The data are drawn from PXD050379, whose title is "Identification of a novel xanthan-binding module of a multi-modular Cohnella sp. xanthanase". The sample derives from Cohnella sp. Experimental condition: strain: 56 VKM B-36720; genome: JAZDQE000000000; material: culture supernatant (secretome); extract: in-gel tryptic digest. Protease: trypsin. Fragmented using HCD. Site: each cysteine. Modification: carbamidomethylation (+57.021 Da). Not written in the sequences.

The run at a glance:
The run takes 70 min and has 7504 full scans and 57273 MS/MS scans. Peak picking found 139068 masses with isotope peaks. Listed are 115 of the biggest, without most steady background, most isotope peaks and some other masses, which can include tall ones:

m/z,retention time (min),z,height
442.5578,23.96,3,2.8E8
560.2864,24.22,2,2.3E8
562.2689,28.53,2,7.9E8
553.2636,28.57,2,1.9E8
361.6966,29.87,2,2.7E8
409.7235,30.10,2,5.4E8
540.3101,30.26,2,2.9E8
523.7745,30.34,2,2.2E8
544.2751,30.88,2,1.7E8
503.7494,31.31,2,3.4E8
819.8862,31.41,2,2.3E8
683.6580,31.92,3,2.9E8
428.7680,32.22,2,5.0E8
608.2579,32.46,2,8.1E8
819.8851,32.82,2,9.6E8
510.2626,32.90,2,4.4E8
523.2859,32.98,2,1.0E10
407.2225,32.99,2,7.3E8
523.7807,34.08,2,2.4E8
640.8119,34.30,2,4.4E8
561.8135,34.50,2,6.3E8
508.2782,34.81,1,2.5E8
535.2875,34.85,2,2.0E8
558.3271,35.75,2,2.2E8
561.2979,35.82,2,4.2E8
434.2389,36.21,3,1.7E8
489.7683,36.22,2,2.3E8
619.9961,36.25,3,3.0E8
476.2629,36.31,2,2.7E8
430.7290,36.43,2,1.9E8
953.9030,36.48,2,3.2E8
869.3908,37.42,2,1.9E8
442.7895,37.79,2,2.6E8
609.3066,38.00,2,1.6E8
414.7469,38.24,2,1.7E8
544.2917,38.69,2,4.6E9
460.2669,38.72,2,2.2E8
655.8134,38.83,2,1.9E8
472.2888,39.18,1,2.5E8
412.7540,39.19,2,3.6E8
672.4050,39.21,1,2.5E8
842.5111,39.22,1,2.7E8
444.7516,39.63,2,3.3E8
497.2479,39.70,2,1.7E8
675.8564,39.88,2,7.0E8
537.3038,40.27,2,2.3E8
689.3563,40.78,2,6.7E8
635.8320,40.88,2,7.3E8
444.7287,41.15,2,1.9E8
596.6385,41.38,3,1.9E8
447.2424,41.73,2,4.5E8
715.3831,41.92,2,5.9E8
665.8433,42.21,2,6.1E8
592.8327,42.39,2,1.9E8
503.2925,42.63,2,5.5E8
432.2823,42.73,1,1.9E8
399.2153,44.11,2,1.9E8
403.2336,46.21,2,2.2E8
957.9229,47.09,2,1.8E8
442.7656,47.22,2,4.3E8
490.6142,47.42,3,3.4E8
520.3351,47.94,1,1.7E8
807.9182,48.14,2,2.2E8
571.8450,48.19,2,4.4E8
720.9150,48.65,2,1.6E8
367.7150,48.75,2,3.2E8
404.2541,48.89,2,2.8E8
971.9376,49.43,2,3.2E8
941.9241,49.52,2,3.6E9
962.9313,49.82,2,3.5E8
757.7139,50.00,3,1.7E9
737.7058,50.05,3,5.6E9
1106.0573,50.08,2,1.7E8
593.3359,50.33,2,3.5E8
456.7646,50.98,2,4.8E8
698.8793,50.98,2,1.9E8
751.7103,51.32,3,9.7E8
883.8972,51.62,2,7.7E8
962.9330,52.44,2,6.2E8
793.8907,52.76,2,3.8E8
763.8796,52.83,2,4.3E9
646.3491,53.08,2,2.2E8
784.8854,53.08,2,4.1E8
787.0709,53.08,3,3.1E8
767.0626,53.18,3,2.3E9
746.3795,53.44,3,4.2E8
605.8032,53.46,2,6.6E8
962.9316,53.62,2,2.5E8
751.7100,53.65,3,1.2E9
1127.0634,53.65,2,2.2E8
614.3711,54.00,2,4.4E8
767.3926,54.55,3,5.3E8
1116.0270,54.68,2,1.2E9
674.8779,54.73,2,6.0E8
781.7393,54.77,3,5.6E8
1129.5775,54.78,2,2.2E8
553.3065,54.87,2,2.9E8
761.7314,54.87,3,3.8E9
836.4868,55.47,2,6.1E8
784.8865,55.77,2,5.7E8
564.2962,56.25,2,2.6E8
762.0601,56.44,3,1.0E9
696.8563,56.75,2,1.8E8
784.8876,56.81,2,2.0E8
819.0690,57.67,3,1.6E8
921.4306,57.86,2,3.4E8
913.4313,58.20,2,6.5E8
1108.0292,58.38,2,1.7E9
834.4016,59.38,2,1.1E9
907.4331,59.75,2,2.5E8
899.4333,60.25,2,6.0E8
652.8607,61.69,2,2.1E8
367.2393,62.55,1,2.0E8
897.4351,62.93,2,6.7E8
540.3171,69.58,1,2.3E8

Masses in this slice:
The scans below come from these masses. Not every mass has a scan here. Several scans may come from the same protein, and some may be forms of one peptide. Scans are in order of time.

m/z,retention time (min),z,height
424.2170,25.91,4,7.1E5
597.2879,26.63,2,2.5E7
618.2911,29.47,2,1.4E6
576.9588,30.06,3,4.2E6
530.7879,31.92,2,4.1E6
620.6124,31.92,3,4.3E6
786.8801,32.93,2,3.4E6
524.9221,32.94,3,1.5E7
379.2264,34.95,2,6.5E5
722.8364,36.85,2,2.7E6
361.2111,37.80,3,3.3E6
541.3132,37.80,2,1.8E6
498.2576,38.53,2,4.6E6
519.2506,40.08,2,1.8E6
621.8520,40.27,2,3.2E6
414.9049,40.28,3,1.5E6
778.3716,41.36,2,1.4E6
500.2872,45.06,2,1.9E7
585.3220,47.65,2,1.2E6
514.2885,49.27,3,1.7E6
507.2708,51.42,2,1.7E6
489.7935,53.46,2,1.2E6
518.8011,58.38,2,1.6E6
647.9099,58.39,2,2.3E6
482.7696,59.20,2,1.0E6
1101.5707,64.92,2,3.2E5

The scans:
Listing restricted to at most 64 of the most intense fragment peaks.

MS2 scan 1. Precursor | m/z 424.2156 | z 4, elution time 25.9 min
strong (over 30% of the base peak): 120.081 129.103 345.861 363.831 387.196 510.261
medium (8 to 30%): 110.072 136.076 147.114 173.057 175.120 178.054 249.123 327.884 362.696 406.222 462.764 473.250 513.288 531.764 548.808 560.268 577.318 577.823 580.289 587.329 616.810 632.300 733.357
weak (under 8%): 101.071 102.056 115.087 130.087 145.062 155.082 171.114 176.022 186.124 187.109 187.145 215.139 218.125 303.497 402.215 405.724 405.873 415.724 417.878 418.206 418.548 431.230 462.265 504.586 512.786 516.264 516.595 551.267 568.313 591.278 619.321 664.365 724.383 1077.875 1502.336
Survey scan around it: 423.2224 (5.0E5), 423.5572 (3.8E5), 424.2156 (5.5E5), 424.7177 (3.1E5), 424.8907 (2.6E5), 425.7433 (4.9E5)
Matched peaks: y1 +R at 175.12; y5 at 587.33; y6 +H at 724.38; y6(2+) at 362.70; y7(2+) +H at 431.23; y9(2+) +EE at 560.27; y10(2+) +L at 616.81; y12(3+) +GK at 473.25; y13(3+) +E at 516.26; y4-17 at 513.29; y9-18(2+) at 551.27; a2 at 249.12; immonium Q at 101.07; immonium E at 102.06; immonium H at 110.07; immonium F at 120.08; y13(3+) iso1 at 516.60
Ranking:
#1 FEGKLEEHHGNLQR (fairly confident, 90%)

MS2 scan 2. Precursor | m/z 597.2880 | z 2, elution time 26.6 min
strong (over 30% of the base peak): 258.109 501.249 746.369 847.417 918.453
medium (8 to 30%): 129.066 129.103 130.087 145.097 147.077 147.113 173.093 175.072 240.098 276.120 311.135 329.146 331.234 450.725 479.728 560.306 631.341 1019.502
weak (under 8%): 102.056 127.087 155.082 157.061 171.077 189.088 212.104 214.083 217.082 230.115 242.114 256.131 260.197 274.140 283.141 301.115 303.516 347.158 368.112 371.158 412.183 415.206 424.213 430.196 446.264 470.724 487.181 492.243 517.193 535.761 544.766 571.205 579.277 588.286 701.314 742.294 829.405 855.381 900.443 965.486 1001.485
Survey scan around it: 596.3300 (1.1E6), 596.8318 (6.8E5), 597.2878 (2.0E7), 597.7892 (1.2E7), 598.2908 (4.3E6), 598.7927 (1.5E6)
Matched peaks: y1 +K at 147.11; y2 +I at 260.20; y3 +A at 331.23; y4 +D at 446.26; y5 +N at 560.31; y6 +A at 631.34; y7 +D at 746.37; y8 +T at 847.42; y8(2+) at 424.21; y9 +A at 918.45; y10 +T at 1019.50; b2 +SS at 175.07; b3 +T at 276.12; b4 +A at 347.16; y1-18 at 129.10; y1-17 at 130.09; y8-18 at 829.41; y8-18(2+) at 415.21; y9-18 at 900.44; y9-18(2+) at 450.73; y10-18 at 1001.49; y10-18(2+) at 501.25; y11-18(2+) at 544.77; b2-18 at 157.06; b3-18 at 258.11; b4-18 at 329.15; b5-18 at 430.20; a2 at 147.08; parent-18(2+) at 588.29; internal-TA-28 at 145.10; internal-TA-18 at 155.08; internal-ST-18 at 171.08; internal-TA at 173.09; internal-ST at 189.09; internal-TD at 217.08; internal-TAT-18 at 256.13; internal-TAT at 274.14; internal-DAN at 301.12
Ranking:
#1 SSTATDANDAIK (confident, 99%)

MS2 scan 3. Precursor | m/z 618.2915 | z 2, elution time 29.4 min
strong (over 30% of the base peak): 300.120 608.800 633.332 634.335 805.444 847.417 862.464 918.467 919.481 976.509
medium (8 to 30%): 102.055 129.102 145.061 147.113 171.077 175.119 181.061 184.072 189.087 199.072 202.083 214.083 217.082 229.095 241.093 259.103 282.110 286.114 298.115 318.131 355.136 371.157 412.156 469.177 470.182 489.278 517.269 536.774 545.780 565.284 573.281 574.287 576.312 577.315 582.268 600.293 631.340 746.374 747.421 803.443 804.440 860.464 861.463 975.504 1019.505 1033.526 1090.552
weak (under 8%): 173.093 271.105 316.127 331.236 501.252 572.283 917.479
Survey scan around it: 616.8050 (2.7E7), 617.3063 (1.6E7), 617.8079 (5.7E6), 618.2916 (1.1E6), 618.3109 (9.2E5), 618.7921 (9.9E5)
Against scan 2, the neutral mass is about 42.01 Da heavier. Shared peaks include that scan's y1, y3, y6, y7, y8, y9 and y10. Moved by the same mass: scan 2's b2 to 217.08, b3 to 318.13.
Matched peaks: y1 +K at 147.11; y3 +AI at 331.24; y6 +AND at 631.34; y7 +D at 746.37; y8 +T at 847.42; y9 +A at 918.47; y10 +T at 1019.51; b2 +[Acetyl]-SS at 217.08; b3 +T at 318.13; y1-18 at 129.10; y10-18(2+) at 501.25; b2-18 at 199.07; b3-18 at 300.12; b4-18 at 371.16; a1 at 102.06; a2 at 189.09
Ranking:
#1 [Acetyl]-SSTATDANDAIK (leaning, 75%)
#2 other (doubtful, 25%)

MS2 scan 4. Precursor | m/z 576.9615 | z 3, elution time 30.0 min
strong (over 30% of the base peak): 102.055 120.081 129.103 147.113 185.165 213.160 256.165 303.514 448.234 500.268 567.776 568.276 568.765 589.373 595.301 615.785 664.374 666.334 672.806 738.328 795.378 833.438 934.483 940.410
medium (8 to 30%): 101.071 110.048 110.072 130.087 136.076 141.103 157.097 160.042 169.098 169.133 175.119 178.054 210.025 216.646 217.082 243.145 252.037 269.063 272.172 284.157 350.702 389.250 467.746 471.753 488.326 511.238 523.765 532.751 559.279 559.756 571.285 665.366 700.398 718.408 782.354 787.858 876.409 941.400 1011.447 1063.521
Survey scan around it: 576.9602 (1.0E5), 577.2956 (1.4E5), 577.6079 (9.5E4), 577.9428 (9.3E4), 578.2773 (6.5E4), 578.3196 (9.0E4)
Matched peaks: y1 +K at 147.11; y3 +NK at 389.25; y4 +V at 488.33; y5 +T at 589.37; y6 +E at 718.41; y7 +D at 833.44; y8 +T at 934.48; y8(2+) at 467.75; y9 +E at 1063.52; y10(2+) +A at 567.78; b3 +RQY at 448.23; b4 +F at 595.30; b5 +A at 666.33; b6 +E at 795.38; b8 +TD at 1011.45; y1-18 at 129.10; y1-17 at 130.09; y6-18 at 700.40; y6-18(2+) at 350.70; y10-17(2+) at 559.28; parent-17(3+) at 571.29; immonium Q at 101.07; immonium E at 102.06; immonium F at 120.08; immonium Y at 136.08; y10(2+) iso1 at 568.28
Ranking:
#1 RQYFAETDETVNKK (confident, 99%)

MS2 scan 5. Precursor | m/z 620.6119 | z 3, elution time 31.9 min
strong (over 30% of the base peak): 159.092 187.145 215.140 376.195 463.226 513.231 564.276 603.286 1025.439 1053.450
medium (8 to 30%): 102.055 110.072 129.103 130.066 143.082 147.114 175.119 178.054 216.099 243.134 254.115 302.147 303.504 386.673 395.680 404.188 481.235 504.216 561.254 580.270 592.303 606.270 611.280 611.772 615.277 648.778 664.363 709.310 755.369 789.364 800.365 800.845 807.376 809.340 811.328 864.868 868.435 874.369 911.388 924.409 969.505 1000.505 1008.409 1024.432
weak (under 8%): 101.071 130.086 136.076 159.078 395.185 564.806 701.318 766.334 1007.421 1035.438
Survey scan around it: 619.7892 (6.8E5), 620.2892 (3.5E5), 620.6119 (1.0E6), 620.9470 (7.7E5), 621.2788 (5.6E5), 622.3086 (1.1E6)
Matched peaks: none
Ranking: no reliable match

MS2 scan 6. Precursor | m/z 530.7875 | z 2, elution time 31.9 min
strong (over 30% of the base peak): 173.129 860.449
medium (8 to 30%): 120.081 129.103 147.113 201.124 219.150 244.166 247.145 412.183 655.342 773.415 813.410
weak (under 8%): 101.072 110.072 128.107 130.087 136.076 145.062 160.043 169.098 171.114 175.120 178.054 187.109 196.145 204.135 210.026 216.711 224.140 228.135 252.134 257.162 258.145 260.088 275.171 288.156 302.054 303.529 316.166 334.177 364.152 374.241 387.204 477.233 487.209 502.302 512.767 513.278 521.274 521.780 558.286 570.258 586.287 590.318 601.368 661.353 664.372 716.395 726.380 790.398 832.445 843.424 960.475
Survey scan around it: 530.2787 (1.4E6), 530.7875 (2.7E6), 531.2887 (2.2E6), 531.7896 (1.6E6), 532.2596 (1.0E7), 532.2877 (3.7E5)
Matched peaks: y1 +K at 147.11; y2 +Q at 275.17; y3 +V at 374.24; y4 +Q at 502.30; y5 +V at 601.37; y6 +D at 716.40; y7 +G at 773.42; y8 +S at 860.45; b2 +SL at 201.12; b3 +S at 288.16; y1-18 at 129.10; y1-17 at 130.09; y2-18 at 257.16; y2-17 at 258.15; y8-17 at 843.42; a2 at 173.13; parent-18(2+) at 521.78; internal-SG at 145.06; internal-VQ at 228.14; internal-SGD at 260.09; immonium Q at 101.07
Ranking:
#1 SLSGDVQVQK (confident, 99%)

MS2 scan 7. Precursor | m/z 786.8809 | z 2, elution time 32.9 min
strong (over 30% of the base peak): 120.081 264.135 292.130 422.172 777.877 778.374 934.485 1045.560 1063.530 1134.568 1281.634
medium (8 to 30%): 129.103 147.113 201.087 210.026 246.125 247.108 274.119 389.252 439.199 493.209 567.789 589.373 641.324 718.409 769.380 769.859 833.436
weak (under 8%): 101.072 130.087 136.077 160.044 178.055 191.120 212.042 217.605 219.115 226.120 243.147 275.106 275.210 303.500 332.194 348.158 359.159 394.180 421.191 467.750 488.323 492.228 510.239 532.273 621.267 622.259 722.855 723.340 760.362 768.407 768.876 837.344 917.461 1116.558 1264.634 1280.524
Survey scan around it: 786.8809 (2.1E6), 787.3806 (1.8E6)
Relative to scan 4, the neutral mass is about 156.12 Da lighter. The peaks in common include that scan's y4, y5, y6, y7, y8, y8(2+), y9 and y10(2+).
Matched peaks: y1 +K at 147.11; y2 +K at 275.21; y3 +N at 389.25; y4 +V at 488.32; y5 +T at 589.37; y6 +E at 718.41; y7 +D at 833.44; y8 +T at 934.49; y8(2+) at 467.75; y9 +E at 1063.53; y9(2+) at 532.27; y10 +A at 1134.57; y10(2+) at 567.79; y11 +F at 1281.63; y11(2+) at 641.32; y12(2+) +Y at 722.86; b2 +QY at 292.13; b3 +F at 439.20; b4 +A at 510.24; y1-18 at 129.10; y1-17 at 130.09; y8-17 at 917.46; y10-18 at 1116.56; b2-18 at 274.12; b2-17 at 275.11; b3-18 at 421.19; b3-17 at 422.17; b4-18 at 492.23; b4-17 at 493.21; b5-18 at 621.27; b5-17 at 622.26; b7-18 at 837.34; b11-18 at 1280.52; a1 at 101.07; a2 at 264.14; parent-18(2+) at 777.88; parent-17(2+) at 778.37; internal-FA-28 at 191.12; internal-AE at 201.09; internal-FA at 219.12; internal-NK at 243.15; internal-FAE at 348.16; immonium F at 120.08; immonium Y at 136.08
Ranking:
#1 QYFAETDETVNKK (confident, 99%)

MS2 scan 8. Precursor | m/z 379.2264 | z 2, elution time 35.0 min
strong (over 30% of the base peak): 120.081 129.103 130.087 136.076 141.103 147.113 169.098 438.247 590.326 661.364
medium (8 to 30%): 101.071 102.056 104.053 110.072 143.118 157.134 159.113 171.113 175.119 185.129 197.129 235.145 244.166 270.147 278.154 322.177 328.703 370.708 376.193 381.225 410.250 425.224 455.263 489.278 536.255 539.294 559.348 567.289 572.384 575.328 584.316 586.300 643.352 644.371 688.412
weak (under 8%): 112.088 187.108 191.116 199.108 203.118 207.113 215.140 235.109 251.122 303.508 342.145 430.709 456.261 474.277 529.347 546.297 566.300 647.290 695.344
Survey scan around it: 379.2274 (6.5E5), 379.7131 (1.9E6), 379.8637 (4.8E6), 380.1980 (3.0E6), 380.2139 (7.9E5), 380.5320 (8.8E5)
Matched peaks: y1 +K at 147.11; y5 at 559.35; y6(2+) +P at 328.70; b2 +TP at 199.11; b3 +A at 270.15; y1-18 at 129.10; y1-17 at 130.09; a2 at 171.11
Ranking:
#1 TPAILDK (leaning, 65%)
#2 other (doubtful, 35%)

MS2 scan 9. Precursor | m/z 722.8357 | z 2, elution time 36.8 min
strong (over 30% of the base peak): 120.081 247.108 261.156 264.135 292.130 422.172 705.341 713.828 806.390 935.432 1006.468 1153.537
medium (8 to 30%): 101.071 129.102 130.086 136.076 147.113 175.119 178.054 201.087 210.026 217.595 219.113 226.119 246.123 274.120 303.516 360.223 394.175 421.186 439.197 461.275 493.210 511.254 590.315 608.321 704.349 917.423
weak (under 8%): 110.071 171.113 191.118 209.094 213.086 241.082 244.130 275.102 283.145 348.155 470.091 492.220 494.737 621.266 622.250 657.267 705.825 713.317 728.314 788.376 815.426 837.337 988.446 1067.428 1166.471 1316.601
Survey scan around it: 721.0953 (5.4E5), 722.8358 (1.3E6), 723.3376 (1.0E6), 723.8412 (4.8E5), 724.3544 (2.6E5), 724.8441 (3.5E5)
Against scan 7, the neutral mass is about 128.09 Da lighter. Recurring here: that scan's b2, b3 and y1. Shifted by that mass: that scan's y3 to 261.16 (y2 here), y4 to 360.22 (y3 here), y5 to 461.28 (y4 here), y6 to 590.32 (y5 here), y7 to 705.34 (y6 here).
Matched peaks: y1 +K at 147.11; y2 +N at 261.16; y3 +V at 360.22; y4 +T at 461.28; y5 +E at 590.32; y6 +D at 705.34; y7 +T at 806.39; y8 +E at 935.43; y9 +A at 1006.47; y10 +F at 1153.54; y11 +Y at 1316.60; b2 +QY at 292.13; b3 +F at 439.20; y1-18 at 129.10; y1-17 at 130.09; y2-17 at 244.13; y7-18 at 788.38; y8-18 at 917.42; y9-18(2+) at 494.74; b2-18 at 274.12; b2-17 at 275.10; b3-18 at 421.19; b3-17 at 422.17; b4-18 at 492.22; b4-17 at 493.21; b5-18 at 621.27; b5-17 at 622.25; b7-18 at 837.34; b9-18 at 1067.43; a1 at 101.07; a2 at 264.14; parent-18(2+) at 713.83; internal-FA-28 at 191.12; internal-AE at 201.09; internal-FA at 219.11; internal-FAE at 348.16; immonium F at 120.08; immonium Y at 136.08
Ranking:
#1 QYFAETDETVNK (confident, 99%)

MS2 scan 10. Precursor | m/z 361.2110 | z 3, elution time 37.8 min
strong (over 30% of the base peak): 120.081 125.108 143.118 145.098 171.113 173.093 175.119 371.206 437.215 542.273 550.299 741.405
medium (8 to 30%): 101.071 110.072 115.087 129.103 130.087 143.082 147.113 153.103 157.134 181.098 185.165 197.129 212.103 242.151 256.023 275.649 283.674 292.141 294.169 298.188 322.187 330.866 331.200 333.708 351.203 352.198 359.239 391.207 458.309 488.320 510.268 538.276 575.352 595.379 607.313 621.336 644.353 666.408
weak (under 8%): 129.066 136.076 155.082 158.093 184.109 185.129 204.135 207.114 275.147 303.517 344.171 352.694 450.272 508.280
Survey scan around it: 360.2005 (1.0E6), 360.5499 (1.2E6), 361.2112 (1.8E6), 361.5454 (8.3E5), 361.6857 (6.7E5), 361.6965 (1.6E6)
Matched peaks: y1 +K at 147.11; y2 +G at 204.14; y3 +F at 351.20; y4 +V at 450.27; y5(2+) +H at 294.17; y6 +G at 644.35; y7 +P at 741.41; y7(2+) at 371.21; b2 +VA at 171.11; b3 +A at 242.15; y1-18 at 129.10; y1-17 at 130.09; b2-18 at 153.10; a2 at 143.12; internal-PGH at 292.14; internal-VPGH at 391.21; internal-PGHVF at 538.28; immonium H at 110.07; immonium F at 120.08
Ranking:
#1 VAAVPGHVFGK (confident, 99%)

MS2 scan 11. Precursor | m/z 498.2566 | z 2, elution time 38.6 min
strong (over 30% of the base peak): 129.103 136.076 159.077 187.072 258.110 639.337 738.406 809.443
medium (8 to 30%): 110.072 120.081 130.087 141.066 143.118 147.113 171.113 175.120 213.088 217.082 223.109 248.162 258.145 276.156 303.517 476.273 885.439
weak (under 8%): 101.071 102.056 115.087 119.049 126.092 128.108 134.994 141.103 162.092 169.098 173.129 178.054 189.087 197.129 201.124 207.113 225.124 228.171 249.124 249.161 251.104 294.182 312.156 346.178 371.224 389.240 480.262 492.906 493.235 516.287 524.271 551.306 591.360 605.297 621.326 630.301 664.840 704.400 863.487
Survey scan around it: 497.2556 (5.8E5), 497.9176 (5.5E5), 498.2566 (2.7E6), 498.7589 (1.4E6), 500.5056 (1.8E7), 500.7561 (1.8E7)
Matched peaks: y1 +K at 147.11; y2 +E at 276.16; y3 +L at 389.24; y4 +S at 476.27; y5 +Y at 639.34; y6 +V at 738.41; y7 +A at 809.44; b2 +DA at 187.07; b3 +A at 258.11; y1-18 at 129.10; y1-17 at 130.09; y2-18 at 258.15; y5-18 at 621.33; a2 at 159.08; internal-AV-28 at 143.12; internal-AV at 171.11; internal-SL-28 at 173.13; internal-SL at 201.12; internal-YS-28 at 223.11; internal-YS at 251.10; internal-YSLE at 493.24; immonium E at 102.06; immonium Y at 136.08
Ranking:
#1 DAAVYSLEK (confident, 99%)

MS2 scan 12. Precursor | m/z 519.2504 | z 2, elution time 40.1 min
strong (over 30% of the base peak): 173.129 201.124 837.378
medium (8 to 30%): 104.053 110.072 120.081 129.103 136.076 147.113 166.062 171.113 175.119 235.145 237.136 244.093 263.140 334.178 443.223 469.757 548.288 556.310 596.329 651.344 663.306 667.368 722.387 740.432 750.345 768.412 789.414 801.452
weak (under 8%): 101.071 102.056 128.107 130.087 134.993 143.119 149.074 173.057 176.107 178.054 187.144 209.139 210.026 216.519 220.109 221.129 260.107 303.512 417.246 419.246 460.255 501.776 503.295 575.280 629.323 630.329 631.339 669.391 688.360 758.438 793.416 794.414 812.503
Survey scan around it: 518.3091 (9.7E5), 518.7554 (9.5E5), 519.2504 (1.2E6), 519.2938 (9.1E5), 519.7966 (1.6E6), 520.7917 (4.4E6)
Matched peaks: y1 +R at 175.12; y3 +IE at 417.25; y4 +M at 548.29; b2 +QM at 260.11; a1 at 101.07; immonium E at 102.06; immonium M at 104.05
Ranking:
#1 QMSAAMIER with an M+1 precursor (tentative, 50%)
#2 other (tentative, 50%)

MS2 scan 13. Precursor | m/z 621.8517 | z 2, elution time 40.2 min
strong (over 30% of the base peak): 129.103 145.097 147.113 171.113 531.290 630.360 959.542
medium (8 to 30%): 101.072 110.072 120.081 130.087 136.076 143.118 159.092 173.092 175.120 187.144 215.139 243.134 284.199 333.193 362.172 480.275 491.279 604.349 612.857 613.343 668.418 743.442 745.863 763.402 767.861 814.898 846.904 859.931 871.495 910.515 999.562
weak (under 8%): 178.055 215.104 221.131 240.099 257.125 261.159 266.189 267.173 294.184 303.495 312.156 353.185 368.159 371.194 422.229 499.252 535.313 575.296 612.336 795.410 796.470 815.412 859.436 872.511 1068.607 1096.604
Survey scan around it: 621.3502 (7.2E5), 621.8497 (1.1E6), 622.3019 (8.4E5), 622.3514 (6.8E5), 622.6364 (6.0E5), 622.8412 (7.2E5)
Matched peaks: y1 +K at 147.11; y2 +W at 333.19; y5 +AGN at 575.30; y9 at 999.56; b6 at 668.42; b8 +AG at 796.47; b9 +N at 910.52; b10 +W at 1096.60; y1-18 at 129.10; y1-17 at 130.09; y9-18(2+) at 491.28; a10 at 1068.61; parent-17(2+) at 613.34; immonium W at 159.09
Ranking:
#1 SRTPIIAGNWK (confident, 99%)

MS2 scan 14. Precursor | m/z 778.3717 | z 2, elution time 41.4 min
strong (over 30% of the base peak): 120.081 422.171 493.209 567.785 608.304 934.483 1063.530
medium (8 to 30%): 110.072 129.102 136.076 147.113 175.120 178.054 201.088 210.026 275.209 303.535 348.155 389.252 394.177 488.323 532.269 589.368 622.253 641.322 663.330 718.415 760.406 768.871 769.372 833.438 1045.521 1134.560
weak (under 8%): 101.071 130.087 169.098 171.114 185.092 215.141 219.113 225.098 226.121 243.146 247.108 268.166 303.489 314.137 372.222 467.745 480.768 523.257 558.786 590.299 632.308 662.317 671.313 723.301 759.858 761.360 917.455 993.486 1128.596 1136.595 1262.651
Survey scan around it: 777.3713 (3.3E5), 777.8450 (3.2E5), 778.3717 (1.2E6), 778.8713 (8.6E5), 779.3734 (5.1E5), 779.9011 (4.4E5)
Against scan 7, this peptide measures about 17.02 Da lighter. The peaks in common include scan 7's y7, y8, y8(2+), y9, y9(2+), y10, y10(2+) and y11(2+). Shifted by that mass: that scan's b3 to 422.17, b4 to 493.21.
Matched peaks: y1 +K at 147.11; y2 +K at 275.21; y3 +N at 389.25; y4 +V at 488.32; y5 +T at 589.37; y6 +E at 718.42; y7 +D at 833.44; y8 +T at 934.48; y8(2+) at 467.75; y9 +E at 1063.53; y9(2+) at 532.27; y10 +A at 1134.56; y10(2+) at 567.79; y11(2+) +F at 641.32; b3 +[Gln->pyro-Glu]-QYF at 422.17; b4 +A at 493.21; b5 +E at 622.25; b6 +T at 723.30; y1-18 at 129.10; y1-17 at 130.09; y3-17 at 372.22; y8-17 at 917.46; y9-18 at 1045.52; y10-18(2+) at 558.79; a2 at 247.11; a3 at 394.18; parent-18(2+) at 769.37; internal-AE at 201.09; internal-FA at 219.11; internal-NK at 243.15; internal-FAE at 348.16; immonium Q at 101.07; immonium F at 120.08; immonium Y at 136.08
Ranking:
#1 [Gln->pyro-Glu]-QYFAETDETVNKK (confident, 99%)

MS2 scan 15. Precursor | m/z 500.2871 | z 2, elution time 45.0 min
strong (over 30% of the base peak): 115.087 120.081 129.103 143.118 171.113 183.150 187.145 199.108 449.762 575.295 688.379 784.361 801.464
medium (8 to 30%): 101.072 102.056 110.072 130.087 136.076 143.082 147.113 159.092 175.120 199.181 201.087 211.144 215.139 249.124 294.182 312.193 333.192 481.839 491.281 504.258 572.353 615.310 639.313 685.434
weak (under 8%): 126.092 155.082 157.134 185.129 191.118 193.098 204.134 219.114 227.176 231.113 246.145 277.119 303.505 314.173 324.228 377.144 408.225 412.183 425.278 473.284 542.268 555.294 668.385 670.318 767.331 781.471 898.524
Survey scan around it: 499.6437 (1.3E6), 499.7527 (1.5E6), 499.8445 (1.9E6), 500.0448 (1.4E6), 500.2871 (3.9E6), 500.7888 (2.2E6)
Against scan 13, this peptide measures about 243.13 Da lighter. The peaks in common include scan 13's y1, y2 and y5. Shifted by that mass: that scan's b6 to 425.28 (b4 here).
Matched peaks: y1 +K at 147.11; y2 +W at 333.19; y4 +GN at 504.26; y5 +A at 575.30; y6 +I at 688.38; y7 +I at 801.46; y8 +P at 898.52; y8(2+) at 449.76; b2 +TP at 199.11; b3 +I at 312.19; b4 +I at 425.28; y1-18 at 129.10; y1-17 at 130.09; b3-18 at 294.18; a2 at 171.11; parent-18(2+) at 491.28; internal-PII at 324.23; immonium W at 159.09
Ranking:
#1 TPIIAGNWK (confident, 99%)

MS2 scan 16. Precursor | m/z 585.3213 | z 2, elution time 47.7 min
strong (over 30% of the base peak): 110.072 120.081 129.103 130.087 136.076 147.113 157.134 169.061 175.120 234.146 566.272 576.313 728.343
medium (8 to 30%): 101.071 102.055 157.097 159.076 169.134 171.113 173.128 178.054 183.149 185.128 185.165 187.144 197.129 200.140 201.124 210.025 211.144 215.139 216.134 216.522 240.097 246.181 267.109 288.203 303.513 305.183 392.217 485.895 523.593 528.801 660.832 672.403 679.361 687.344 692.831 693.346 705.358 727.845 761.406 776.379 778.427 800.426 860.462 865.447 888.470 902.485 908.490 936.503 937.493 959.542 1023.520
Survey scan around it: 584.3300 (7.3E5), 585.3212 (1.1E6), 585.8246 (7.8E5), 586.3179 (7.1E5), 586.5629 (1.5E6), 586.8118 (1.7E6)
Matched peaks: y1 +K at 147.11; y2 +S at 234.15; y3 +A at 305.18; y4 +S at 392.22; b4 at 566.27; b5 +L at 679.36; b6 +V at 778.43; b7 +S at 865.45; b8 +A at 936.50; b9 +S at 1023.52; y1-18 at 129.10; y1-17 at 130.09; y2-18 at 216.13; b6-17 at 761.41; parent-18(2+) at 576.31; immonium F at 120.08
Ranking:
#1 RFFDLVSASK (confident, 99%)

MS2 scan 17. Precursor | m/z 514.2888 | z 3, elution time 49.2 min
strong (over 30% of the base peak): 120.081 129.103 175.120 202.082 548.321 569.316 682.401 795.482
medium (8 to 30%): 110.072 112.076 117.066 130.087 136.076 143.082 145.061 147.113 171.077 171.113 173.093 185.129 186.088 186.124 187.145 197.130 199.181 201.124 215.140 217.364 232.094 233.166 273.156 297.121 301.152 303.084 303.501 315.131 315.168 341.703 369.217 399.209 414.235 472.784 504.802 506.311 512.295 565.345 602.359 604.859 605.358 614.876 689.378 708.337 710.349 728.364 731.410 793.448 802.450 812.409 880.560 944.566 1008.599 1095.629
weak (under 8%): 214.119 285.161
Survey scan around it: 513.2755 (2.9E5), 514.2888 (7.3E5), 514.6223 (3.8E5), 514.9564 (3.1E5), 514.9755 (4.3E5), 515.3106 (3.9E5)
Matched peaks: y1 +R at 175.12; y3 +SH at 399.21; y4 +L at 512.30; y5 +G at 569.32; y5(2+) at 285.16; y6 +L at 682.40; y6(2+) at 341.70; y7 +L at 795.48; y10 +GGV at 1008.60; y10(2+) at 504.80; y11 +S at 1095.63; y11(2+) at 548.32; y12(2+) +I at 604.86; b2 +SG at 145.06; b3 +S at 232.09; b4-18 at 315.13; b9-18 at 728.36; a2 at 117.07; internal-LG at 171.11; internal-TI-28 at 187.15; internal-TI-18 at 197.13; internal-IS at 201.12; internal-SGG at 202.08; internal-GGV at 214.12; internal-TI at 215.14; internal-SGGV at 301.15; internal-ISGG at 315.17; immonium H at 110.07; y12(2+) iso1 at 605.36
Ranking:
#1 SGSTISGGVLLGLSHR (confident, 99%)

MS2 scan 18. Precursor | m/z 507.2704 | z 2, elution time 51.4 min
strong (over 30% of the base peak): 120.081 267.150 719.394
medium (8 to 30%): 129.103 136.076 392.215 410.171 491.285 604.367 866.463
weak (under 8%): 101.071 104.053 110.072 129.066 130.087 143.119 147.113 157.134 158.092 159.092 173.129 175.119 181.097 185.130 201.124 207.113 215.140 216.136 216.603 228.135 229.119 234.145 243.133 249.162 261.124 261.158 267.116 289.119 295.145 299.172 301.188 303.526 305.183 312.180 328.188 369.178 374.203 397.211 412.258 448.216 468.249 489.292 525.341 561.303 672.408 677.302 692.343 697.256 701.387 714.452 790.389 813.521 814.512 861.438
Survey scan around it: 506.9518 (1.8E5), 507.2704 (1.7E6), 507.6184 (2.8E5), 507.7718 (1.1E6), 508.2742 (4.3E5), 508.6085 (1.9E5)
Compared with scan 16, this peptide measures about 156.10 Da lighter. Recurring here: that scan's y1, y2, y3 and y4. Shifted by that mass: that scan's b4 to 410.17 (b3 here).
Matched peaks: y1 +K at 147.11; y2 +S at 234.15; y3 +A at 305.18; y4 +S at 392.22; y5 +V at 491.29; y6 +L at 604.37; y7 +D at 719.39; y8 +F at 866.46; b2 +FF at 295.15; b3 +D at 410.17; y1-18 at 129.10; y1-17 at 130.09; y2-18 at 216.14; y4-18 at 374.20; y7-18 at 701.39; a2 at 267.15; internal-DL-28 at 201.12; internal-DL at 229.12; internal-DLV at 328.19; immonium F at 120.08
Ranking:
#1 FFDLVSASK (confident, 99%)

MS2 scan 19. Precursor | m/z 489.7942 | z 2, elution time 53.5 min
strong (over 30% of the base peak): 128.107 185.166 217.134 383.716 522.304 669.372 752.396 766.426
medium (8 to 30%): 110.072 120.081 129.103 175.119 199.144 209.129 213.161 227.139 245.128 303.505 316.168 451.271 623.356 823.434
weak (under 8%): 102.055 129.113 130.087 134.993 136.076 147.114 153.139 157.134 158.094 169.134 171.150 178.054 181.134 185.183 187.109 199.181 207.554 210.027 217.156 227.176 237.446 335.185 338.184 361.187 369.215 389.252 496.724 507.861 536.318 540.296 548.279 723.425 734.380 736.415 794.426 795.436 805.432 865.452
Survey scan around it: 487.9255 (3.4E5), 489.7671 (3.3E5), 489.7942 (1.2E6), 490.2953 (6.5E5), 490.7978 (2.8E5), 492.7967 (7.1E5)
Matched peaks: y1 +R at 175.12; y2 +Y at 338.18; y3 +I at 451.27; y4 +A at 522.30; y5 +F at 669.37; y6 +P at 766.43; y6(2+) at 383.72; b2 +LV at 213.16; y1-17 at 158.09; a2 at 185.17; internal-PF-28 at 217.13; internal-PF at 245.13; internal-PFA at 316.17; immonium F at 120.08; immonium R at 129.11; immonium Y at 136.08
Ranking:
#1 LVPFAIYR (fairly confident, 95%)

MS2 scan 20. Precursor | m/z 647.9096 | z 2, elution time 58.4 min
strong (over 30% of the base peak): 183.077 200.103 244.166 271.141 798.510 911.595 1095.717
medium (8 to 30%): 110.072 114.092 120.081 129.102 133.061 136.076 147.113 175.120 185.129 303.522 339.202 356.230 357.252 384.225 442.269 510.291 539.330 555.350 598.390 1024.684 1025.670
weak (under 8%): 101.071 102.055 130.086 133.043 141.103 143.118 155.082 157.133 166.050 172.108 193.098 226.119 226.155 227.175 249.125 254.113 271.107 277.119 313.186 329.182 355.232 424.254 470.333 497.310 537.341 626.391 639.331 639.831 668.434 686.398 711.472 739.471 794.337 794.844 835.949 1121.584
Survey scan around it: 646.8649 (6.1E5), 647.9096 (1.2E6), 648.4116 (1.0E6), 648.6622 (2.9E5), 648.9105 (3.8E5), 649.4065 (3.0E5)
Matched peaks: y1 +K at 147.11; y2 +P at 244.17; y3 +I at 357.25; y4 +I at 470.33; y5 +Q at 598.39; y6 +I at 711.47; y7 +S at 798.51; y8 +L at 911.60; y9 +L at 1024.68; y10 +A at 1095.72; b2 +AQ at 200.10; b3 +A at 271.14; b4 +L at 384.23; b5 +L at 497.31; y1-18 at 129.10; y1-17 at 130.09; y2-18 at 226.16; b2-17 at 183.08; b3-17 at 254.11; a2 at 172.11; a4 at 356.23; internal-AL-28 at 157.13; internal-AL at 185.13; internal-LL at 227.18; internal-QAL at 313.19; internal-SIQ at 329.18; internal-IQI at 355.23; internal-LSIQ at 442.27; immonium Q at 101.07
Ranking:
#1 AQALLSIQIIPK (confident, 99%)

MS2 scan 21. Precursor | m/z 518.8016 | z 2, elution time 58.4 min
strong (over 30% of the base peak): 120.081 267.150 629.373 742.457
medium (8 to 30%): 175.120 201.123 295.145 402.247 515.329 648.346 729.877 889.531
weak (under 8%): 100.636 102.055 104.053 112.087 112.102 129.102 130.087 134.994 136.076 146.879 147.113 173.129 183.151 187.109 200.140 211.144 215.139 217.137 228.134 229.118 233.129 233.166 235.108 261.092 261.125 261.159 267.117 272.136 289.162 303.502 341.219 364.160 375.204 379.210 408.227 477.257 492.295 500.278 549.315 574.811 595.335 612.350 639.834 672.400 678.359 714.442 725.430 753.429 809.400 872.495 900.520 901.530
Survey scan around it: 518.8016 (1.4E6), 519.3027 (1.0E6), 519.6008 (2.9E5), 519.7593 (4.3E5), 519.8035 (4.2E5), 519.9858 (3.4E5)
Matched peaks: y1 +R at 175.12; y2 +N at 289.16; y3 +I at 402.25; y4 +L at 515.33; y5 +N at 629.37; y6 +L at 742.46; y7 +F at 889.53; b2 +FF at 295.15; b3 +L at 408.23; y2-17 at 272.14; y5-17 at 612.35; y6-17 at 725.43; y7-17 at 872.50; a2 at 267.15; internal-LN-28 at 200.14; internal-LN at 228.13; internal-FL-28 at 233.17; internal-FL at 261.16; internal-LNL at 341.22; internal-FLN at 375.20; immonium R-17 at 112.09; immonium F at 120.08
Ranking:
#1 FFLNLINR (confident, 99%)

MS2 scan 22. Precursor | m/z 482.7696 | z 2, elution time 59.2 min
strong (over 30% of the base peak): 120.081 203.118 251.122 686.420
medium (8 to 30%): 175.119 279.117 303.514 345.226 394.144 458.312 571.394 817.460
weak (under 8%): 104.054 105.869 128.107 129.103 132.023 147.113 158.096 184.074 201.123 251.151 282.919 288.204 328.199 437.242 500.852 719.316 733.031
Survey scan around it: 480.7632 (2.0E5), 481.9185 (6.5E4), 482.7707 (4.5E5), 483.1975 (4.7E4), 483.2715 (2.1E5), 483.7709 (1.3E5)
Matched peaks: y1 +R at 175.12; y2 +L at 288.20; y3 +G at 345.23; y4 +L at 458.31; y5 +L at 571.39; y6 +D at 686.42; y7 +M at 817.46; b2 +FM at 279.12; b3 +D at 394.14; y3-17 at 328.20; a2 at 251.12; immonium M at 104.05; immonium F at 120.08
Ranking:
#1 FMDLLGLR (confident, 99%)

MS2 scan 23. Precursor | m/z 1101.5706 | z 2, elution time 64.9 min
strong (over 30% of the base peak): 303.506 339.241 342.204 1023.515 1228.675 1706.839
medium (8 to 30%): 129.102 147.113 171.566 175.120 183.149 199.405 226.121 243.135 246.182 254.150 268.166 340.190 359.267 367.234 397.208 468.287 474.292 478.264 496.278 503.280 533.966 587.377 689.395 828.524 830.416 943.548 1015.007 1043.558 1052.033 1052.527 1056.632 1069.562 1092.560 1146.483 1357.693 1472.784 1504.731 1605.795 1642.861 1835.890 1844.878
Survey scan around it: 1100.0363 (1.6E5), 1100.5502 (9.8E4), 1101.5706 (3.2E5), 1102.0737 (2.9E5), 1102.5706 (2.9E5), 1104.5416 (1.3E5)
Matched peaks: y1 +K at 147.11; y2 +V at 246.18; y3 +I at 359.27; y4 +D at 474.29; y5 +L at 587.38; y7 +QL at 828.52; y8 +D at 943.55; y9 +L at 1056.63; b3 +VGP at 254.15; b4 +L at 367.23; b5 +E at 496.28; b5-18 at 478.26; a2 at 129.10; a4 at 339.24; internal-GPL at 268.17; internal-PLE at 340.19; internal-LLD at 342.20; internal-GPLE at 397.21
Ranking:
#1 VGPLETTMEGELDQLLDIVK with an M+2 precursor (fairly confident, 90%)

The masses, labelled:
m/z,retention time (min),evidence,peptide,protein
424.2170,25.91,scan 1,FEGKLEEHHGNLQR,hslV
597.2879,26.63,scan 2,SSTATDANDAIK,tpiA
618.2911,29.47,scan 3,[Acetyl]-SSTATDANDAIK (uncertain),"tpiA, if the peptide is right"
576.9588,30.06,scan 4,RQYFAETDETVNKK,tpiA
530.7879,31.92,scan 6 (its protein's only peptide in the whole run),SLSGDVQVQK,Cadherin-like beta sandwich domain-containing protein (A0ABT6TJB7) (rests on one peptide)
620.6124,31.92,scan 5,unassigned,-
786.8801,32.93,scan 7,QYFAETDETVNKK,tpiA
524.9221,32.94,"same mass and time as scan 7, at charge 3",QYFAETDETVNKK,tpiA
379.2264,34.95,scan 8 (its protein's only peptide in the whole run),TPAILDK (uncertain),"Wzz/FepE/Etk N-terminal domain-containing protein (A0ABT6TU25), if the peptide is right (rests on one peptide)"
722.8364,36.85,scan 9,QYFAETDETVNK,tpiA
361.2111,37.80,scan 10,VAAVPGHVFGK,Aminotransferase (A0A3D9IXJ4)
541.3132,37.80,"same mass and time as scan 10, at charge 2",VAAVPGHVFGK,Aminotransferase (A0A3D9IXJ4)
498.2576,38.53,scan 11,DAAVYSLEK,Aminotransferase (A0A3D9IXJ4)
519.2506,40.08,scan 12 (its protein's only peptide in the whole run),QMSAAMIER with an M+1 precursor (uncertain),"Uncharacterized protein YqgV (UPF0045/DUF77 family) (A0A3D9KK78), if the peptide is right (rests on one peptide)"
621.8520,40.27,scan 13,SRTPIIAGNWK,tpiA
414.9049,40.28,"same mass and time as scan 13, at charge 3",SRTPIIAGNWK,tpiA
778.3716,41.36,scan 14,[Gln->pyro-Glu]-QYFAETDETVNKK,tpiA
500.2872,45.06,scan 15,TPIIAGNWK,tpiA
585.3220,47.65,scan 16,RFFDLVSASK,Aminotransferase (A0A3D9IXJ4)
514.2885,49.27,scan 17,SGSTISGGVLLGLSHR,uppP
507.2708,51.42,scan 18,FFDLVSASK,Aminotransferase (A0A3D9IXJ4)
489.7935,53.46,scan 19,LVPFAIYR,uppP
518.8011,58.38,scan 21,FFLNLINR,uppP
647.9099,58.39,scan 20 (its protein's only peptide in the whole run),AQALLSIQIIPK,Uncharacterized protein YqgV (UPF0045/DUF77 family) (A0A3D9KK78) (rests on one peptide)
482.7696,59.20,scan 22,FMDLLGLR,uppP
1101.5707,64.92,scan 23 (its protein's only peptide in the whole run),VGPLETTMEGELDQLLDIVK with an M+2 precursor,Uncharacterized protein YqgV (UPF0045/DUF77 family) (A0A3D9KK78) (rests on one peptide)

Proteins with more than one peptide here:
- Scans 2, 4, 7, 9, 13, 14 and 15: 6 peptides of Triosephosphate isomerase (tpiA, A0ABT6TPL9, Cohnella hashimotonis). These scans cover residues 2-12, 99-112 and 177-188 of its 251 residues. Scan 3 may belong here too.
- Scans 10, 11, 16 and 18: 4 peptides of Aminotransferase (DFP98_11885, A0A3D9IXJ4, Cohnella phaseoli). These scans cover residues 39-48, 70-78 and 367-377 of its 409 residues.
- Scans 17, 19, 21 and 22: 4 peptides of Undecaprenyl-diphosphatase (uppP, A0ABT6TT93, Cohnella hashimotonis). These scans cover residues 72-79, 192-207, 261-268 and 271-278 of its 291 residues.
- Scans 20 and 23: 2 peptides of Uncharacterized protein YqgV (UPF0045/DUF77 family) (DFP98_103178, A0A3D9KK78, Cohnella phaseoli). These scans cover residues 2-13 and 40-59 of its 100 residues. Scan 12 may belong here too.